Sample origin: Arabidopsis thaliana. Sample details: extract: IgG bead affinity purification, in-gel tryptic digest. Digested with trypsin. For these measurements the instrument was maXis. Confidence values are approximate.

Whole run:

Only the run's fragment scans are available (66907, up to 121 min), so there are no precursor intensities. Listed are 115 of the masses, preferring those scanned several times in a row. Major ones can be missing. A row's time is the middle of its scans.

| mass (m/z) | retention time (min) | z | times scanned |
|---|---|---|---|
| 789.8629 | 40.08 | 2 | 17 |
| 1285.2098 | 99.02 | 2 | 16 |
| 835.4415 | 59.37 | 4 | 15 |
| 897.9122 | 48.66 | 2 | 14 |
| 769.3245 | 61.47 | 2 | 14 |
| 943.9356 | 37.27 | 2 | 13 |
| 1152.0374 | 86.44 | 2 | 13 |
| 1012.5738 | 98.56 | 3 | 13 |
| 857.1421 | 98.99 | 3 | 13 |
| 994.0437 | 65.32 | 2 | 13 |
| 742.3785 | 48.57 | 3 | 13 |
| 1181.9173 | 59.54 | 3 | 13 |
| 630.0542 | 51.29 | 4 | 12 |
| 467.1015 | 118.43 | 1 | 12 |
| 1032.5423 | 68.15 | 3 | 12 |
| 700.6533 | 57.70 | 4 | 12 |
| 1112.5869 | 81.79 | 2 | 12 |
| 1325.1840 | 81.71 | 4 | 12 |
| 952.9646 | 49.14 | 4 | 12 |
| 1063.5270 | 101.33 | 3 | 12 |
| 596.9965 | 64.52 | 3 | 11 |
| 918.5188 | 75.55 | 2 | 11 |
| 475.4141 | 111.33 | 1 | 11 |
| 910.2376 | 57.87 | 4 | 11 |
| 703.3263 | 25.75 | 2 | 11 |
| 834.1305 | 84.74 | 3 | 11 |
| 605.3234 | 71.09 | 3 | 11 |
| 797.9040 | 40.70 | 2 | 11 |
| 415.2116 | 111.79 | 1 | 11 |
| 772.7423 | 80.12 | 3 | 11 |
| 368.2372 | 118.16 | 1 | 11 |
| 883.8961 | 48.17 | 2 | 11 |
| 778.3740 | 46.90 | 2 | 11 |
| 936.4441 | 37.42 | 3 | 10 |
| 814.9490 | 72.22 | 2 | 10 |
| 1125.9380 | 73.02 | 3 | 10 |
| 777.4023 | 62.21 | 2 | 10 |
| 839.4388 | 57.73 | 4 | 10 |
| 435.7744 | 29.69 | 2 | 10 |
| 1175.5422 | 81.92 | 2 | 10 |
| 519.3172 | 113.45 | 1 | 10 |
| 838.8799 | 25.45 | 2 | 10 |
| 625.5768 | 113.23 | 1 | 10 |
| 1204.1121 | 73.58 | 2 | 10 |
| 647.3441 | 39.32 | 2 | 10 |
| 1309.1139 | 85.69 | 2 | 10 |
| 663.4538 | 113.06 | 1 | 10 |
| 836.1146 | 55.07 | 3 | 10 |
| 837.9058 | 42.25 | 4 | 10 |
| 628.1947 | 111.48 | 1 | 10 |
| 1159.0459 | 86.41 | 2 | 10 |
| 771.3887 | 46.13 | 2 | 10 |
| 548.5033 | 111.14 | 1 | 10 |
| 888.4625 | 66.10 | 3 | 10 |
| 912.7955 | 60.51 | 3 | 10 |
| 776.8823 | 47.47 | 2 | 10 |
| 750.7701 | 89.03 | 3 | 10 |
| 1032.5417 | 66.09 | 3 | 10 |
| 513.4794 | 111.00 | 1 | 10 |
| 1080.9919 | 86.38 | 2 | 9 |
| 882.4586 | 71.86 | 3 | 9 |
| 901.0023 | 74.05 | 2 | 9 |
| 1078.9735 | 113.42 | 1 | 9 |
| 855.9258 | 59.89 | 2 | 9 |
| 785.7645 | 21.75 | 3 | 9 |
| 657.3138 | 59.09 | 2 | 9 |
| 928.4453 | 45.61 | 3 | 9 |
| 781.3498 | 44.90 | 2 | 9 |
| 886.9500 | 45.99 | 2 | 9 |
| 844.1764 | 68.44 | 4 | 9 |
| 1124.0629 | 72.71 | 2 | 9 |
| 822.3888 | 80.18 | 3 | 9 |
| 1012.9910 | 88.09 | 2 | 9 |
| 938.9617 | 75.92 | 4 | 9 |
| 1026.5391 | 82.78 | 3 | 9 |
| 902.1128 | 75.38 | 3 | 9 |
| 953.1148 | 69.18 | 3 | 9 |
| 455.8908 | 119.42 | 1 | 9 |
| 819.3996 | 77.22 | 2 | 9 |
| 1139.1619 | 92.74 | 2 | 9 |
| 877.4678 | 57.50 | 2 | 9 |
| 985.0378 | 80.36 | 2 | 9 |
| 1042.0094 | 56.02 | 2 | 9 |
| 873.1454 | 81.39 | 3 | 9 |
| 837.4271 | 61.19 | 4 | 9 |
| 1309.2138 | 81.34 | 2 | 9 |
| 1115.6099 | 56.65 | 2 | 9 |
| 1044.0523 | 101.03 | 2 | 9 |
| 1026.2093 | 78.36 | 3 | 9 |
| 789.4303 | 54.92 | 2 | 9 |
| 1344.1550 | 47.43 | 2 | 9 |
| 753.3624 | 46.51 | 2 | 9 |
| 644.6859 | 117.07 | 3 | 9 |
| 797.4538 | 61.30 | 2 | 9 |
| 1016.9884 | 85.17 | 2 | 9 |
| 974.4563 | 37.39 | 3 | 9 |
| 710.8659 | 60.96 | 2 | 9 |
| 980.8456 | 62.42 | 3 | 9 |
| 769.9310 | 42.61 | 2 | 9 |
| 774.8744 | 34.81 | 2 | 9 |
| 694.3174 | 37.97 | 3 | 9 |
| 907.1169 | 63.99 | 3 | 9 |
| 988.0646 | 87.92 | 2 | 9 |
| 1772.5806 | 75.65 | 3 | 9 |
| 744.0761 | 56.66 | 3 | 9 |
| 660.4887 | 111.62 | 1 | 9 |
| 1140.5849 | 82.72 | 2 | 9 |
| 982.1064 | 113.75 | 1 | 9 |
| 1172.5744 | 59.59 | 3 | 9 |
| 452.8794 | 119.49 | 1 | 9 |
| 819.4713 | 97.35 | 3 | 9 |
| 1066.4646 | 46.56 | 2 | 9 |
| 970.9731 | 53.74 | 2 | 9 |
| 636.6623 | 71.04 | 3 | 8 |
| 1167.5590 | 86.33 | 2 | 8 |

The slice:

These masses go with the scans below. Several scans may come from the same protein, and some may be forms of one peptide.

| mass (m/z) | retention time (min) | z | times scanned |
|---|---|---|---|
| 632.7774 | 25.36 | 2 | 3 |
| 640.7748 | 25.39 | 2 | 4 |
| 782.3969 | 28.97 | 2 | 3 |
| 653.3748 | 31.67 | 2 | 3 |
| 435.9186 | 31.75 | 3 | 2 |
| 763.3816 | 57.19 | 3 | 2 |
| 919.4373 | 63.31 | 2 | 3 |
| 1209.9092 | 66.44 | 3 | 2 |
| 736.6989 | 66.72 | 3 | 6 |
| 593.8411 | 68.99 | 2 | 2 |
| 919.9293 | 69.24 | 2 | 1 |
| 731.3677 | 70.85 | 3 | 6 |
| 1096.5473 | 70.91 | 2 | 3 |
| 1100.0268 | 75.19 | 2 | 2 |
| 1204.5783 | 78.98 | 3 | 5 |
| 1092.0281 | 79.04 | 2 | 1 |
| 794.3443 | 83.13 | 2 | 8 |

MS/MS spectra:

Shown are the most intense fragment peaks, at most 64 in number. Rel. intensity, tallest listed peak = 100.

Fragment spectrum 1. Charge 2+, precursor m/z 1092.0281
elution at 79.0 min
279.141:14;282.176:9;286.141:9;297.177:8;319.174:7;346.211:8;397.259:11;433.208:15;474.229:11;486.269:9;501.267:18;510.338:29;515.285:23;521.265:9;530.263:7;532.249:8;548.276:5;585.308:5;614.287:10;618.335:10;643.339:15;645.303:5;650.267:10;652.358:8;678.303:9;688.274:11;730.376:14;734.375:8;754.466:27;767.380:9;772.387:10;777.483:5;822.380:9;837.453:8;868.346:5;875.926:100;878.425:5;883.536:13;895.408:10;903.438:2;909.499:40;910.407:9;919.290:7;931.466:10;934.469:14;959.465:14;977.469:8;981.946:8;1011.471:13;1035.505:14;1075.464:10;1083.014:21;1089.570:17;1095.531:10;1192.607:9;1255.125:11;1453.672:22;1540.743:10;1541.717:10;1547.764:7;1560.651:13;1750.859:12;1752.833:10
Peptide candidates:
1) DLGFPLSGFTC[Trioxidation]DQMLLLHK - 0.85
Peaks accounted for: 875.926: y15 2+, 510.338: y4, 754.466: y6, 1453.672: y12, 1083.014: precursor-H2O 2+, 643.339: b6, 433.208: b4, 730.376: b7, 934.469: b9, 1035.505: b10, 1560.651: b14, 1750.859: y15, 397.259: y3, 1540.743: y13, 286.141: b3, 530.263: b5

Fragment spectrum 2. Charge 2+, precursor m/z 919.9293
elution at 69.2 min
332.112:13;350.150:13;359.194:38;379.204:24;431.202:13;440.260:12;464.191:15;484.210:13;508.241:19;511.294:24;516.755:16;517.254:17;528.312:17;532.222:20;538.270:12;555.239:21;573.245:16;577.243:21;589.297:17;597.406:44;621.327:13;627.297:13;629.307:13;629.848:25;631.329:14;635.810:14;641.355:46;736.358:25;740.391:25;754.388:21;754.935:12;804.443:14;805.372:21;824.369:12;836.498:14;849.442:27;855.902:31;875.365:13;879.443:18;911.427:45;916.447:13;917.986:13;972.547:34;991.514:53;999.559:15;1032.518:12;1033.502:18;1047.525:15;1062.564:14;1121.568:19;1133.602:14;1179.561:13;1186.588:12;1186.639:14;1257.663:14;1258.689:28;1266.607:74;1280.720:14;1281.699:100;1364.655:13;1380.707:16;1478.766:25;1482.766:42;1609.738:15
Peptide candidates:
1) GATN[Deamidated]DISGMEQILETMK - 0.95
Peaks accounted for: 1266.607: y11, 991.514: y8, 911.427: precursor-NH3 2+, 855.902: y15 2+, 379.204: y3, 805.372: y14 2+, 555.239: b6-H2O, 508.241: y4, 573.245: b6, 1609.738: y14, 1179.561: y10, 621.327: y5

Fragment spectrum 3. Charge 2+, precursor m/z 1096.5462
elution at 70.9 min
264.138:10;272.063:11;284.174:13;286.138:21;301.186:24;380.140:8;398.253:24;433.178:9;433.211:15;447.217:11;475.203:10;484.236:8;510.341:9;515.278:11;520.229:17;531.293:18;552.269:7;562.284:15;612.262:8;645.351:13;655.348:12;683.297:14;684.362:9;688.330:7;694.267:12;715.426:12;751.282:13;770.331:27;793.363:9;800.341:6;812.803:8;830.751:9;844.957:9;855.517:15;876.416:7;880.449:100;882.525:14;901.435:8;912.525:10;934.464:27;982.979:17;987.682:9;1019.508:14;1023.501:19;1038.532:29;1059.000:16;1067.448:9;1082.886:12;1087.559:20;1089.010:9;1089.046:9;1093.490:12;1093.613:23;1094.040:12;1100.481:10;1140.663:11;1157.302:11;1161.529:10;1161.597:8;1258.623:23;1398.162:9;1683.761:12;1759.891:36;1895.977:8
Against scan 1, this peptide measures about 9.04 Da heavier. The peaks in common include scan 1's b3, b4, b9 and y4. Moved by the same mass, divided by the ion's charge: scan 1's y15 to 1759.891, y15 2+ to 880.449.
Peptide candidates:
1) DLGFPLSGFTC[Carbamidomethyl]DQMLLLHK - 0.90
Peaks accounted for: 880.449: y15 2+, 1759.891: y15, 934.464: b9, 1258.623: y10, 286.138: b3, 1087.559: precursor-H2O 2+, 1023.501: b18 2+, 433.211: b4, 882.525: y7, 284.174: y2, 510.341: y4

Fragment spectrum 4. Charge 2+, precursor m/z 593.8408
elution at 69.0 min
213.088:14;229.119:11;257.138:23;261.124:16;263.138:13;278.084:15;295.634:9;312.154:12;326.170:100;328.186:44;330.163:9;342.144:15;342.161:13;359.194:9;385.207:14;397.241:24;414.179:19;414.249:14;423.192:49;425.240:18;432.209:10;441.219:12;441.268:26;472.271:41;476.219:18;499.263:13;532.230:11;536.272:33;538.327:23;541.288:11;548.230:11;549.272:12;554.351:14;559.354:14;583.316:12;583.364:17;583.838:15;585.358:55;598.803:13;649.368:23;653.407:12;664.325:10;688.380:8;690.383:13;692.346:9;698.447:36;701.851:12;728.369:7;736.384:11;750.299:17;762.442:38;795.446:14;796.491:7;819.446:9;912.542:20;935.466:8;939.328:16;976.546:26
Peptide candidates:
1) [Delta:H(2)C(2)]-IADVLLLM[Oxidation]EK - 0.90
Peaks accounted for: 326.170: b3, 585.358: y5-CH4SO, 423.192: y3, 328.186: int DVL, 762.442: y6, 698.447: y6-CH4SO, 536.272: y4, 976.546: y8, 441.268: int DVLL, 538.327: b5, 649.368: y5, 912.542: y8-CH4SO, 425.240: b4, 359.194: y3-CH4SO

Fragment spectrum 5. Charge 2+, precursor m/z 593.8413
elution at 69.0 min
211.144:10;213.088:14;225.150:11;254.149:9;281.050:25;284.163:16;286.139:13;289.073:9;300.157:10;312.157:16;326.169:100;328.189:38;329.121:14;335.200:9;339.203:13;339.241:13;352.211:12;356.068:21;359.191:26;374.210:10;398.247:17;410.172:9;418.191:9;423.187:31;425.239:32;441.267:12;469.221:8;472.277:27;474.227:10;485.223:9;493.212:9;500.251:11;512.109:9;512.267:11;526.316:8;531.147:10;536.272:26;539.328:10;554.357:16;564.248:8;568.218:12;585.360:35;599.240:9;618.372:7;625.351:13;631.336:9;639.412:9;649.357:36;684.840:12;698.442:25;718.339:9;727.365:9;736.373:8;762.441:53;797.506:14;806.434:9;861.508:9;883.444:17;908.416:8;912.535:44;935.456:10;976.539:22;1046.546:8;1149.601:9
The same precursor as scan 4 and at about the same time. Recurring here: that scan's b3, b4, y3, y4, y5, y6 and y8.
Peptide candidates:
1) [Delta:H(2)C(2)]-IADVLLLM[Oxidation]EK - 0.90
Peaks accounted for: 326.169: b3, 762.441: y6, 912.535: y8-CH4SO, 649.357: y5, 585.360: y5-CH4SO, 425.239: b4, 423.187: y3, 472.277: y4-CH4SO, 359.191: y3-CH4SO, 536.272: y4, 698.442: y6-CH4SO, 976.539: y8, 797.506: y7-CH4SO, 286.139: int ADV, 441.267: int DVLL, 211.144: b2, 374.210: int LLM[Oxidation], 861.508: y7

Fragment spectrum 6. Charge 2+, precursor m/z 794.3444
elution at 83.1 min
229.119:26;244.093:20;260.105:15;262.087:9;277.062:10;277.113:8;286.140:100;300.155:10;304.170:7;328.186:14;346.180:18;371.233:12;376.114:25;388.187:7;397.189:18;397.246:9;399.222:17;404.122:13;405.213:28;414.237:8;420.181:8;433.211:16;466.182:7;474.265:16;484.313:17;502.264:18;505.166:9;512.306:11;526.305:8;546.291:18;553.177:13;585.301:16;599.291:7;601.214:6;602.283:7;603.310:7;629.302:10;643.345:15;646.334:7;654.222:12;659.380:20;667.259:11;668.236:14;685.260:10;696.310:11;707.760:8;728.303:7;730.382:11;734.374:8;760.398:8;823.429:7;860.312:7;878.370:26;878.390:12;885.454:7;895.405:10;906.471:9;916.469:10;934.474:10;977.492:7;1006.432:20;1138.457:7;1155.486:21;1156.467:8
Against scan 3, this peptide measures about 604.40 Da lighter. The peaks in common include scan 3's b3, b4 and b9. Moved by the same mass: that scan's y10 to 654.222 (y5 here), y15 to 1155.486 (y10 here).
Peptide candidates:
1) DLGFPLSGFTC[Carbamidomethyl]DQM - 0.99
Peaks accounted for: 286.140: b3, 405.213: a4, 229.119: b2, 376.114: y3-NH3, 1155.486: y10, 502.264: int PLSGF, 433.211: b4, 643.345: b6, 404.122: int C[Carbamidomethyl]DQ, 553.177: y4, 654.222: y5, 730.382: b7, 916.469: b9-H2O, 934.474: b9, 906.471: a9, 1138.457: y10-NH3

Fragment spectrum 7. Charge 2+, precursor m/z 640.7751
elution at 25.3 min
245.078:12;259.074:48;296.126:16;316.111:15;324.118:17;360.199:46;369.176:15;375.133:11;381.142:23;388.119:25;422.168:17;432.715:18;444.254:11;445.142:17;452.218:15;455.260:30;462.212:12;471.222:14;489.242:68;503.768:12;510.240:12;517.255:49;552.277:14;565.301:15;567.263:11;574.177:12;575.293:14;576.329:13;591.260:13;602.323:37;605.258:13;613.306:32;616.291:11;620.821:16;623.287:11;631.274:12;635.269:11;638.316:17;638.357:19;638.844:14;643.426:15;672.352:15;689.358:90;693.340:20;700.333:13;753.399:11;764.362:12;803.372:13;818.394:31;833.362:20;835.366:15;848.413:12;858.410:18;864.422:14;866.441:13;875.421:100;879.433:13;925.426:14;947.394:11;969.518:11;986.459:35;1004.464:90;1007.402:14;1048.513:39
Peptide candidates:
1) EM[Oxidation]EGESLEANR - 0.99
Peaks accounted for: 875.421: y8, 689.358: y6, 1004.464: y9, 489.242: y4, 259.074: b2-H2O, 360.199: y3, 602.323: y5, 986.459: y9-H2O, 818.394: y7, 388.119: b3-H2O, 445.142: b4-H2O, 316.111: int EGE, 574.177: b5-H2O

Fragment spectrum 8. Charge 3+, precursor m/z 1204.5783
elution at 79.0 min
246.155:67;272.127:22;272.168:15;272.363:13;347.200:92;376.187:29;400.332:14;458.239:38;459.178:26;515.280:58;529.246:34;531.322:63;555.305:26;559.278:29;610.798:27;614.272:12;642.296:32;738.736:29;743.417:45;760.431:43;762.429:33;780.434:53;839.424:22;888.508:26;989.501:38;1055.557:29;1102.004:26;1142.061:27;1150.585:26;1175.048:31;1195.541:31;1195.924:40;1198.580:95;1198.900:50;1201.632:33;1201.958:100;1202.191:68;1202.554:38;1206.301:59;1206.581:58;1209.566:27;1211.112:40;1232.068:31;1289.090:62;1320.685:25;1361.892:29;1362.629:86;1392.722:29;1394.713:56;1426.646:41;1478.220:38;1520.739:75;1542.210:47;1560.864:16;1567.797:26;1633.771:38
Peptide candidates:
1) GATNDISGMEQILETMKDEGVELDFQTQALTAR - 0.90
Peaks accounted for: 1198.580: precursor-H2O 3+, 347.200: y3, 1362.629: b25 2+, 1520.739: y27 2+, 246.155: y2, 531.322: y5, 1289.090: b24 2+, 1198.900: precursor-NH3 3+, 743.417: y7-NH3, 760.431: y7, 1426.646: b26 2+, 1175.048: b22 2+, 376.187: int LDF, 1392.722: y12, 459.178: b5, 1102.004: b21-NH3 2+, 1150.585: y10, 839.424: y15 2+

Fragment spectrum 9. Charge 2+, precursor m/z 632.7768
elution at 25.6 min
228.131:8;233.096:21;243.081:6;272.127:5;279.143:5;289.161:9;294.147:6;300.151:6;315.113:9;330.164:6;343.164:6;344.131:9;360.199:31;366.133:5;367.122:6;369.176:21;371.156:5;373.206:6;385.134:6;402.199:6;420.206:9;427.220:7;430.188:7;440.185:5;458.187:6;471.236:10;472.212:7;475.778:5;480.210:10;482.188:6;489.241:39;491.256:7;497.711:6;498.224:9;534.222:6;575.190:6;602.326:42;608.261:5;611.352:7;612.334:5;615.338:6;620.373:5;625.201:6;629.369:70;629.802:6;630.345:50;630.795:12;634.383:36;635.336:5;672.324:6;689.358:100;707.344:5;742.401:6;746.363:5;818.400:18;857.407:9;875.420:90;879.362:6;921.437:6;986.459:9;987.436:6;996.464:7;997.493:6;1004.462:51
Relative to scan 7, the neutral mass is about 16.00 Da lighter. Shared peaks include that scan's y3, y4, y5, y6, y7, y8 and y9.
Peptide candidates:
1) EMEGESLEANR - 0.99
Peaks accounted for: 689.358: y6, 875.420: y8, 1004.462: y9, 602.326: y5, 489.241: y4, 360.199: y3, 233.096: a2, 818.400: y7, 986.459: y9-H2O, 857.407: y8-H2O, 289.161: y2, 472.212: y4-NH3, 243.081: b2-H2O, 987.436: y9-NH3, 672.324: y6-NH3, 330.164: int ESL

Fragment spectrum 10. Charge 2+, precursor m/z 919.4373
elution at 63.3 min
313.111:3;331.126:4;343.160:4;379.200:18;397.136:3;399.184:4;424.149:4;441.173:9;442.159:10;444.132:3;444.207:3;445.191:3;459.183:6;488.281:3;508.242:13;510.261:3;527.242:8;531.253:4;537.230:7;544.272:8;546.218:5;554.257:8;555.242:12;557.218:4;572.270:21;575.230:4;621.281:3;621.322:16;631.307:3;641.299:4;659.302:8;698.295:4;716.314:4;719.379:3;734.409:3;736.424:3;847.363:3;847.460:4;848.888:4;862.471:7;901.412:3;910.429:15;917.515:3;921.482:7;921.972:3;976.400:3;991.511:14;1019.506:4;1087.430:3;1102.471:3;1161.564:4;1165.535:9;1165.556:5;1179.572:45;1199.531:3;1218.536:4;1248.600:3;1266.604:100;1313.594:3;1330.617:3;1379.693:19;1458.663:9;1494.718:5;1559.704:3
Compared with scan 2, the neutral mass is about 0.98 Da lighter. Shared peaks include scan 2's y3, y4, y5, y8, y10 and y11. Moved by the same mass: scan 2's b6 to 572.270.
Peptide candidates:
1) GATNDISGMEQILETMK - 0.99
Peaks accounted for: 1266.604: y11, 1179.572: y10, 572.270: b6, 1379.693: y12, 379.200: y3, 621.322: y5, 910.429: precursor-H2O 2+, 991.511: y8, 508.242: y4, 555.242: b6-NH3, 442.159: b5-NH3, 441.173: b5-H2O, 544.272: a6, 554.257: b6-H2O, 659.302: b7, 862.471: y7, 459.183: b5, 1494.718: y13, 1161.564: y10-H2O, 331.126: int TND, 716.314: b8, 343.160: int NDI, 976.400: b10, 444.207: int TNDI, 1199.531: b12-H2O, 847.363: b9, 1330.617: b13, 313.111: int TND-H2O, 734.409: y6, 1248.600: y11-H2O, 1313.594: b13-NH3, 1087.430: b11-NH3, 631.307: a7

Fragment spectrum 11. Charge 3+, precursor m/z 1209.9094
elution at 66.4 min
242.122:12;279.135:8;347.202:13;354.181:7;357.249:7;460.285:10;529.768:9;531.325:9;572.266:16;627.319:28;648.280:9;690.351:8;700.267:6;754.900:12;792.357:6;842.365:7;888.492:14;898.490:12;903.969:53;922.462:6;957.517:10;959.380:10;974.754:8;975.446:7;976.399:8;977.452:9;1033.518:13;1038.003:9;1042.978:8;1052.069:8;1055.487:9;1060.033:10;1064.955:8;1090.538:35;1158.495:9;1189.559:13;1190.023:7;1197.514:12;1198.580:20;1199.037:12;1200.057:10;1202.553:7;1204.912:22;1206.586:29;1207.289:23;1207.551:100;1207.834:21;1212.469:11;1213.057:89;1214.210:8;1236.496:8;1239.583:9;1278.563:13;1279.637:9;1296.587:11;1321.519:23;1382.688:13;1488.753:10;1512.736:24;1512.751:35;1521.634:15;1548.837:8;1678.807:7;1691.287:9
Peptide candidates:
1) GATNDISGMEQILETM[Oxidation]KDEGVELDFQTQALTAR - 0.55
Peaks accounted for: 572.266: b6, 888.492: y8, 1382.688: y24-NH3 2+, 347.202: y3, 959.380: b10-NH3, 460.285: y4, 531.325: y5, 1691.287: y30-NH3 2+, 1239.583: b23 2+, 976.399: b10

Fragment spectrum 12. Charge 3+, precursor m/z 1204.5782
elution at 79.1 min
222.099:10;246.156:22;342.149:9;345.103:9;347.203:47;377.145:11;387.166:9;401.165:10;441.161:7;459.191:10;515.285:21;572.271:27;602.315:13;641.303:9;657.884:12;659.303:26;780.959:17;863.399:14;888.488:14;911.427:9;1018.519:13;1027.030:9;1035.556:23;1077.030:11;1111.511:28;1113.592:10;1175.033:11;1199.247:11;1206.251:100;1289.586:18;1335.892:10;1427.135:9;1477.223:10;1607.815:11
The same precursor as scan 8 and at about the same time. Shared peaks include scan 8's b22 2+, y2 and y3.
Peptide candidates:
1) GATNDISGMEQILETMKDEGVELDFQTQALTAR - 0.90
Peaks accounted for: 347.203: y3, 572.271: b6, 659.303: b7, 1035.556: y9, 246.156: y2, 888.488: y8, 1175.033: b22 2+, 1077.030: y19 2+, 1477.223: y26 2+, 401.165: int DEGV

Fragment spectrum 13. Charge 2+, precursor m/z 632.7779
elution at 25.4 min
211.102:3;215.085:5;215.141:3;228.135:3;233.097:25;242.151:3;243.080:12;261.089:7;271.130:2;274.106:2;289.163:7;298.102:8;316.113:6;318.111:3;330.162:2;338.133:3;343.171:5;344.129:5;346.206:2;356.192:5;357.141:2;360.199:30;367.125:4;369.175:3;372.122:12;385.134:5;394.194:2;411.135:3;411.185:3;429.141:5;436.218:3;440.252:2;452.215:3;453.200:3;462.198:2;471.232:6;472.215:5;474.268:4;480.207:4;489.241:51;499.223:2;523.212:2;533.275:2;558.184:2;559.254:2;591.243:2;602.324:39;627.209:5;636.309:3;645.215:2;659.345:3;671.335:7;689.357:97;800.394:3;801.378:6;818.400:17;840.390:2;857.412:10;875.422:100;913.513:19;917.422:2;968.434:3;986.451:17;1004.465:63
The same precursor as scan 9 and at about the same time. Recurring here: scan 9's y2, y3, y4, y5, y6, y7, y8 and y9.
Peptide candidates:
1) EMEGESLEANR - 0.99
Peaks accounted for: 875.422: y8, 689.357: y6, 1004.465: y9, 489.241: y4, 602.324: y5, 360.199: y3, 233.097: a2, 986.451: y9-H2O, 818.400: y7, 243.080: b2-H2O, 372.122: b3-H2O, 857.412: y8-H2O, 298.102: int EGE-H2O, 261.089: b2, 289.163: y2, 316.113: int EGE, 471.232: y4-H2O, 801.378: y7-NH3, 472.215: y4-NH3, 343.171: y3-NH3, 429.141: b4-H2O, 318.111: int MEG, 800.394: y7-H2O, 645.215: b6-H2O, 559.254: y10-H2O 2+, 558.184: b5-H2O

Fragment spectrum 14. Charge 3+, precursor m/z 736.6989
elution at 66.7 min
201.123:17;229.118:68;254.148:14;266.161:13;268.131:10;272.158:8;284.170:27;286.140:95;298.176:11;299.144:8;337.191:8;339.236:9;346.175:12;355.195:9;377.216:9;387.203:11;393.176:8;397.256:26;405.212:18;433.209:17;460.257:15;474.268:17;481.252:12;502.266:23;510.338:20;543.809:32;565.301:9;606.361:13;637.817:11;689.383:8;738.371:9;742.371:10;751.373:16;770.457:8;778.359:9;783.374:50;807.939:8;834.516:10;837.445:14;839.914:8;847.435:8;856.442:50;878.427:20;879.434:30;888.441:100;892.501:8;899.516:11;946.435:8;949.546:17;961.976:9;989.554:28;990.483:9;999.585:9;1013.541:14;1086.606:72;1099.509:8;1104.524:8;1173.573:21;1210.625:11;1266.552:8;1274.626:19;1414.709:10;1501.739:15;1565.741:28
Relative to scan 3, the neutral mass is about 16.00 Da heavier. Recurring here: that scan's b3, b4, y2 and y4. Moved by the same mass, divided by the ion's charge: scan 3's y10 to 1274.626, y15 2+ to 888.441.
Peptide candidates:
1) DLGFPLSGFTC[Carbamidomethyl]DQM[Oxidation]LLLHK - 0.99
Peaks accounted for: 888.441: y15 2+, 286.140: b3, 229.118: b2, 856.442: y15-CH4SO 2+, 783.374: y13 2+, 879.434: y15-H2O 2+, 1565.741: y13, 284.170: y2, 397.256: y3, 502.266: int QM[Oxidation]LL, 1173.573: y9, 510.338: y4, 1274.626: y10, 405.212: a4, 949.546: y8-CH4SO, 201.123: a2, 433.209: b4, 751.373: y13-CH4SO 2+, 1501.739: y13-CH4SO, 1013.541: y8, 266.161: y2-H2O, 1210.625: y10-CH4SO, 298.176: int PLS, 637.817: y10 2+, 268.131: b3-H2O, 1414.709: y12-CH4SO, 834.516: y7-CH4SO, 990.483: y17 2+, 961.976: y16 2+, 377.216: y6-NH3 2+, 355.195: int PLSG, 393.176: int SGFT, 839.914: y14 2+, 770.457: y6

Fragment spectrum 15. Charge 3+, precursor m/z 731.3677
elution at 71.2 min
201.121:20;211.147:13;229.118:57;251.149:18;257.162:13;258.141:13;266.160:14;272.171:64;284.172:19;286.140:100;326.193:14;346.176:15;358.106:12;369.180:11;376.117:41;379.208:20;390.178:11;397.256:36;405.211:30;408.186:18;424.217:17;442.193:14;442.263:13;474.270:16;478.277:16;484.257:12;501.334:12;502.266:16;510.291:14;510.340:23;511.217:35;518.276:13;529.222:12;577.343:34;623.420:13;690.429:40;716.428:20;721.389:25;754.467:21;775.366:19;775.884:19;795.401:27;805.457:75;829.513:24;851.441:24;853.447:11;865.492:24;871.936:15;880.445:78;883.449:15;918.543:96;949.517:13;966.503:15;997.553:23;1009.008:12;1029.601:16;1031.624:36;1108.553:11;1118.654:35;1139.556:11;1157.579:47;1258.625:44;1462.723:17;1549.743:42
The same neutral mass as scan 3, in a different charge state and at about the same time. Recurring here: scan 3's b3, y2, y4, y10 and y15 2+.
Peptide candidates:
1) DLGFPLSGFTC[Carbamidomethyl]DQMLLLHK - 0.99
Peaks accounted for: 286.140: b3, 880.445: y15 2+, 229.118: b2, 1157.579: y9, 1258.625: y10, 1549.743: y13, 397.256: y3, 405.211: int LSGF, 865.492: y7-NH3, 997.553: y8, 510.340: y4, 754.467: y6, 201.121: a2, 284.172: y2, 775.366: y13 2+, 1462.723: y12, 502.266: int PLSGF, 871.936: y15-NH3 2+, 266.160: y2-H2O, 258.141: a3, 623.420: y5, 1139.556: y9-H2O

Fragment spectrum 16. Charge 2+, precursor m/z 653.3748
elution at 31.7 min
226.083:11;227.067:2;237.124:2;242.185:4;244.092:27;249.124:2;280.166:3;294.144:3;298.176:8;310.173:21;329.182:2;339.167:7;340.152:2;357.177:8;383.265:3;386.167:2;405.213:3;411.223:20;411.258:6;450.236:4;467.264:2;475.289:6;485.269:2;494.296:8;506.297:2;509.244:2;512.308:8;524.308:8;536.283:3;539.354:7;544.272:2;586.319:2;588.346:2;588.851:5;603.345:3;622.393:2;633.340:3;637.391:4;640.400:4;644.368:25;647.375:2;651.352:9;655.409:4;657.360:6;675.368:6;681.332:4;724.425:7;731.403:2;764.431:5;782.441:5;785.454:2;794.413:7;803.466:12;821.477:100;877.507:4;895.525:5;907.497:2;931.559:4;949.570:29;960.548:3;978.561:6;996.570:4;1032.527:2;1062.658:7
Peptide candidates:
1) ENIKPSLLTYK - 0.99
Peaks accounted for: 821.477: y7, 949.570: y8, 244.092: b2, 644.368: precursor-H2O 2+, 310.173: y2, 411.223: y3, 803.466: y7-H2O, 226.083: b2-H2O, 512.308: int PSLLT, 524.308: y4, 357.177: b3, 298.176: int PSL, 1062.658: y9, 724.425: y6, 339.167: b3-H2O, 411.258: int PSLL, 475.289: y8 2+, 978.561: b9-H2O, 675.368: int PSLLTY, 895.525: b8, 588.851: y10 2+, 764.431: b7-H2O, 782.441: b7, 242.185: int IK, 637.391: y5, 931.559: y8-H2O, 996.570: b9, 877.507: b8-H2O, 280.166: int PSL-H2O, 485.269: b4, 467.264: b4-H2O, 329.182: a3, 227.067: b2-NH3, 506.297: y4-H2O, 340.152: b3-NH3

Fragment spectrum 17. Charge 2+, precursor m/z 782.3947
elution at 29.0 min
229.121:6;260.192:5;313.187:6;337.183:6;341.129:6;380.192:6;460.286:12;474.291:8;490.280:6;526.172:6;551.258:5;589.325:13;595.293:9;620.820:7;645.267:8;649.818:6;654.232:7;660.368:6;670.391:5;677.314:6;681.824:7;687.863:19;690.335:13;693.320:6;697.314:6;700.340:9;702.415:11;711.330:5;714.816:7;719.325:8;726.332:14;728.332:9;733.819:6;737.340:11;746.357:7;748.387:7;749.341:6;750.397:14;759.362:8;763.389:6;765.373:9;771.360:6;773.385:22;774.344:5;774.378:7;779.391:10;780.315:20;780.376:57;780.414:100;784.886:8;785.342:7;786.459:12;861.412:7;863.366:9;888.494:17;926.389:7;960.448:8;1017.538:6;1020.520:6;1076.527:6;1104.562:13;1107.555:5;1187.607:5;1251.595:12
Peptide candidates:
1) ALQM[Oxidation]SEWLEANKK - 0.99
Peaks accounted for: 773.385: precursor-H2O 2+, 888.494: y7, 750.397: precursor-CH4SO 2+, 1104.562: y9, 690.335: y11 2+, 589.325: y5, 460.286: y4, 1251.595: y10, 702.415: y6, 700.340: b12-H2O 2+, 681.824: y11-NH3 2+, 1017.538: y8, 313.187: b3, 1187.607: y10-CH4SO

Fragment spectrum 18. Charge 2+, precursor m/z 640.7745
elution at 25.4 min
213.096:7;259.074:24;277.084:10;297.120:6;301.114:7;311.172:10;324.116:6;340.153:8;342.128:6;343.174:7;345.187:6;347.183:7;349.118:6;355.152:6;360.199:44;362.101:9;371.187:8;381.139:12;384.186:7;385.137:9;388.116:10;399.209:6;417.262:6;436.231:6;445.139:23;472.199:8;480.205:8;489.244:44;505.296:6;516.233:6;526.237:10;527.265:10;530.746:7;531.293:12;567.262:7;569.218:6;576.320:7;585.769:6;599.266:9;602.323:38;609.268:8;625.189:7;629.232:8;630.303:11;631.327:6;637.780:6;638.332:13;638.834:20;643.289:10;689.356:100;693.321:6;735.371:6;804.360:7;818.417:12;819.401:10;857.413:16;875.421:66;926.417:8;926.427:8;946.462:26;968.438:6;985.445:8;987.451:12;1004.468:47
Same precursor as scan 7 and at about the same time. Recurring here: that scan's y3, y4, y5, y6, y8 and y9.
Peptide candidates:
1) EM[Oxidation]EGESLEANR - 0.99
Peaks accounted for: 689.356: y6, 875.421: y8, 1004.468: y9, 489.244: y4, 360.199: y3, 602.323: y5, 259.074: b2-H2O, 445.139: b4-H2O, 857.413: y8-H2O, 987.451: y9-NH3, 388.116: b3-H2O, 277.084: b2, 343.174: y3-NH3, 342.128: b3-CH4SO, 345.187: y6 2+

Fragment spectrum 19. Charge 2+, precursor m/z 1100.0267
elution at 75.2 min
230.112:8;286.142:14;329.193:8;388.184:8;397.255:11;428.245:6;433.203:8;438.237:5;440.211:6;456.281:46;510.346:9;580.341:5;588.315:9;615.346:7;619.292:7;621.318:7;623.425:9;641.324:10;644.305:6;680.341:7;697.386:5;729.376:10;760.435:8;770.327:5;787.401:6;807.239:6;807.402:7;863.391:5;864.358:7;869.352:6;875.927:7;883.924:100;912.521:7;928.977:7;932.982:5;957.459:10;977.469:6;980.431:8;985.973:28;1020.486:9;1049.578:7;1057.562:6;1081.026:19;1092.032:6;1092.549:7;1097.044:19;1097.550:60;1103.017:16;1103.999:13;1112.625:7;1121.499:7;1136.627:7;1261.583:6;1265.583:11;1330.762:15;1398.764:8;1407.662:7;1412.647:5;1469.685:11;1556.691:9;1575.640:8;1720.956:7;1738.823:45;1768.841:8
Against scan 14, the neutral mass is about 9.04 Da lighter. The peaks in common include scan 14's b3, b4, y3 and y4. Shifted by that mass, divided by the ion's charge: scan 14's y10 to 1265.583, y13 to 1556.691, y15 2+ to 883.924, y16 2+ to 957.459, y17 2+ to 985.973.
Peptide candidates:
1) DLGFPLSGFTC[Trioxidation]DQM[Oxidation]LLLHK - 0.85
Peaks accounted for: 883.924: y15 2+, 985.973: y17 2+, 286.142: b3, 1265.583: y10, 397.255: y3, 1469.685: y12, 957.459: y16 2+, 623.425: y5, 510.346: y4, 1556.691: y13, 433.203: b4, 787.401: b8, 977.469: y17-NH3 2+, 1412.647: y11

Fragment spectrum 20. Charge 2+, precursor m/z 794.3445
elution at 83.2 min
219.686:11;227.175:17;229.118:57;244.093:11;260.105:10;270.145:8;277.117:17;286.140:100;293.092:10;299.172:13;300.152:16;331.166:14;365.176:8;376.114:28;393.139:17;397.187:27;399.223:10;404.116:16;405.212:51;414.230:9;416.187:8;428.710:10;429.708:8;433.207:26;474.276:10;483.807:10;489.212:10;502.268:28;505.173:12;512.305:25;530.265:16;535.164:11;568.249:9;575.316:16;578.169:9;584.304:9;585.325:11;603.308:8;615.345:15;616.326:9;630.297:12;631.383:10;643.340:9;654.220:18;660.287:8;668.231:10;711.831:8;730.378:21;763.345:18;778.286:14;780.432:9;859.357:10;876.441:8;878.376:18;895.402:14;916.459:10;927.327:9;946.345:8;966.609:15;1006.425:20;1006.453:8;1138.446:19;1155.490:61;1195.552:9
Same precursor as scan 6 and at about the same time. The peaks in common include scan 6's b2, b3, b4, b6, b7, y5 and y10.
Peptide candidates:
1) DLGFPLSGFTC[Carbamidomethyl]DQM - 0.99
Peaks accounted for: 286.140: b3, 1155.490: y10, 229.118: b2, 405.212: a4, 502.268: a5, 376.114: y3-NH3, 433.207: b4, 730.378: b7, 1138.446: y10-NH3, 654.220: y5, 393.139: y3, 530.265: b5, 505.173: int TC[Carbamidomethyl]DQ, 535.164: y4-H2O, 916.459: b9-H2O, 260.105: y2-H2O, 643.340: b6, 1195.552: b11, 927.327: y8-H2O

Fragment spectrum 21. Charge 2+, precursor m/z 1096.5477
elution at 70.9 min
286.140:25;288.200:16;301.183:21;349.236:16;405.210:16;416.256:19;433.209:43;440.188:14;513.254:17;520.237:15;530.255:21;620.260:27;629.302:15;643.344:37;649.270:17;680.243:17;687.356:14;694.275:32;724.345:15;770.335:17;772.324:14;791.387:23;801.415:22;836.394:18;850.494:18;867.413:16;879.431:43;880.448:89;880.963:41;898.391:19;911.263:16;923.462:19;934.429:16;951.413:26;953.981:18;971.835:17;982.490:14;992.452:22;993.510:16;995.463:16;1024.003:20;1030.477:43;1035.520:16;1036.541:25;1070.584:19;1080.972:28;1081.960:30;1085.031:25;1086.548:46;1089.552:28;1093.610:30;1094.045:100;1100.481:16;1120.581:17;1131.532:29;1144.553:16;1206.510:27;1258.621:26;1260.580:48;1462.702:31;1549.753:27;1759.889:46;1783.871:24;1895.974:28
The same neutral mass as scan 15, in a different charge state and at about the same time. The peaks in common include that scan's b3, y10, y12, y13 and y15 2+.
Peptide candidates:
1) DLGFPLSGFTC[Carbamidomethyl]DQMLLLHK - 0.90
Peaks accounted for: 880.448: y15 2+, 1759.889: y15, 433.209: b4, 643.344: b6, 1462.702: y12, 1549.753: y13, 1258.621: y10, 286.140: b3, 530.255: b5, 953.981: y16 2+, 1035.520: b10, 982.490: y17 2+

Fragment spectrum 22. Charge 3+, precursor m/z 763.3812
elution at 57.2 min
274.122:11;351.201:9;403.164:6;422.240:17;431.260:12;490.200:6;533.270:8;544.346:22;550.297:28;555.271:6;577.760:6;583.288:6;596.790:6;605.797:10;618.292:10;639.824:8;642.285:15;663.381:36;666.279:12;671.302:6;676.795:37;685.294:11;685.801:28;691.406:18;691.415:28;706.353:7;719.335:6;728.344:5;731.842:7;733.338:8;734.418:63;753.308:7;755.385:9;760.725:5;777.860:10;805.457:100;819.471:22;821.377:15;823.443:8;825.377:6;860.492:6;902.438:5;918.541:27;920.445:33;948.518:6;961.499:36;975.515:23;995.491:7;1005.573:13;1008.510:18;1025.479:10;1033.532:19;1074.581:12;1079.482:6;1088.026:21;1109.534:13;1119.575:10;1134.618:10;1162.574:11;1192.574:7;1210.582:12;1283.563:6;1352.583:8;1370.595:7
Peptide candidates:
1) IC[Carbamidomethyl]ESKPYFEESLAAIQAFGK - 0.99
Peaks accounted for: 805.457: y8, 734.418: y7, 676.795: b11-H2O 2+, 663.381: y6, 685.801: b11 2+, 550.297: y5, 918.541: y9, 1088.026: y19 2+, 422.240: y4, 642.285: b10 2+, 1005.573: y10, 666.279: int PYFEE, 274.122: b2, 1134.618: y11, 777.860: b13 2+, 1025.479: b8, 618.292: b5, 351.201: y3, 1352.583: b11-H2O, 733.338: b12-H2O 2+, 533.270: y5-NH3, 1370.595: b11, 753.308: int PYFEES, 1283.563: b10, 577.760: b9 2+, 403.164: b3, 490.200: b4

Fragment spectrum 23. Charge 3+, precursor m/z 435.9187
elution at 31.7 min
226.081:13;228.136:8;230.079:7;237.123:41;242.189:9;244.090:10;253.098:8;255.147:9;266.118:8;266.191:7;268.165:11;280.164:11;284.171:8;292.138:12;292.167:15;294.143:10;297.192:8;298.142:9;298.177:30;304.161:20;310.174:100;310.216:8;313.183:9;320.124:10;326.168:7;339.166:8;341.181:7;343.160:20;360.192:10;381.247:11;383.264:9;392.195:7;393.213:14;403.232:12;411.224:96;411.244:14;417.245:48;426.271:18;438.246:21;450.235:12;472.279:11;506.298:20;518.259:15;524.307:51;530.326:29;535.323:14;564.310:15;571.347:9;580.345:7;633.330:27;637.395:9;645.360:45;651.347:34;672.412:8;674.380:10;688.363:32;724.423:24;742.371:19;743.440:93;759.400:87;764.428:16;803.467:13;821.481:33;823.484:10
The same neutral mass as scan 16, in a different charge state and at about the same time. Shared peaks include scan 16's b2, y2, y3, y4, y5, y6 and y7.
Peptide candidates:
1) ENIKPSLLTYK - 0.99
Peaks accounted for: 310.174: y2, 411.224: y3, 524.307: y4, 651.347: b6-H2O, 821.481: y7, 298.177: int PSL, 724.423: y6, 506.298: y4-H2O, 426.271: int IKPS, 764.428: b7-H2O, 292.167: y2-H2O, 564.310: b5-H2O, 393.213: y3-H2O, 411.244: y7 2+, 803.467: y7-H2O, 226.081: b2-H2O, 280.164: int PSL-H2O, 244.090: b2, 637.395: y5, 339.166: b3-H2O, 580.345: y10-NH3 2+

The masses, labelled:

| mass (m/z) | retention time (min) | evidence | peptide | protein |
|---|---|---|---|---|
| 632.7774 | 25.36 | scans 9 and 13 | EMEGESLEANR | At1g80270 |
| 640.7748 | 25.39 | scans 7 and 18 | EM[Oxidation]EGESLEANR | At1g80270 |
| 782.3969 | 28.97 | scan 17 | ALQM[Oxidation]SEWLEANKK | At1g80270 |
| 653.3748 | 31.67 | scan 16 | ENIKPSLLTYK | At1g80270 |
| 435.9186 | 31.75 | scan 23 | ENIKPSLLTYK | At1g80270 |
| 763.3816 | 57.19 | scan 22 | IC[Carbamidomethyl]ESKPYFEESLAAIQAFGK | At1g80270 |
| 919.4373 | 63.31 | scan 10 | GATNDISGMEQILETMK | At1g80270 |
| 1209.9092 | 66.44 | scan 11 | GATNDISGMEQILETM[Oxidation]KDEGVELDFQTQALTAR (uncertain) | At1g80270, if the peptide is right |
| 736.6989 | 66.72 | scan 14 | DLGFPLSGFTC[Carbamidomethyl]DQM[Oxidation]LLLHK | At1g80270 |
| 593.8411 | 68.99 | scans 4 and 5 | [Delta:H(2)C(2)]-IADVLLLM[Oxidation]EK | At1g80270 |
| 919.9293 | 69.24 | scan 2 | GATN[Deamidated]DISGMEQILETMK | At1g80270 |
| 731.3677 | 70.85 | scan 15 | DLGFPLSGFTC[Carbamidomethyl]DQMLLLHK | At1g80270 |
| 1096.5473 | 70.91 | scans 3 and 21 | DLGFPLSGFTC[Carbamidomethyl]DQMLLLHK | At1g80270 |
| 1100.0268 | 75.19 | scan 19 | DLGFPLSGFTC[Trioxidation]DQM[Oxidation]LLLHK | At1g80270 |
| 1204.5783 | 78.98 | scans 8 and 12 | GATNDISGMEQILETMKDEGVELDFQTQALTAR | At1g80270 |
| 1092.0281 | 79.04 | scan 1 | DLGFPLSGFTC[Trioxidation]DQMLLLHK | At1g80270 |
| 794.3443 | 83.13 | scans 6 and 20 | DLGFPLSGFTC[Carbamidomethyl]DQM | At1g80270 |

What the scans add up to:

- Scans 1, 2, 3, 4, 5, 6, 7, 8, 9, 10, 12, 13, 14, 15, 16, 17, 18, 19, 20, 21, 22 and 23: 9 peptides of Pentatricopeptide repeat-containing protein At1g80270, mitochondrial (At1g80270, Q9C977). These scans cover residues 179-191, 257-275, 282-302, 309-341, 358-368 and 393-412 of its 596 residues. Scan 11 may belong here too.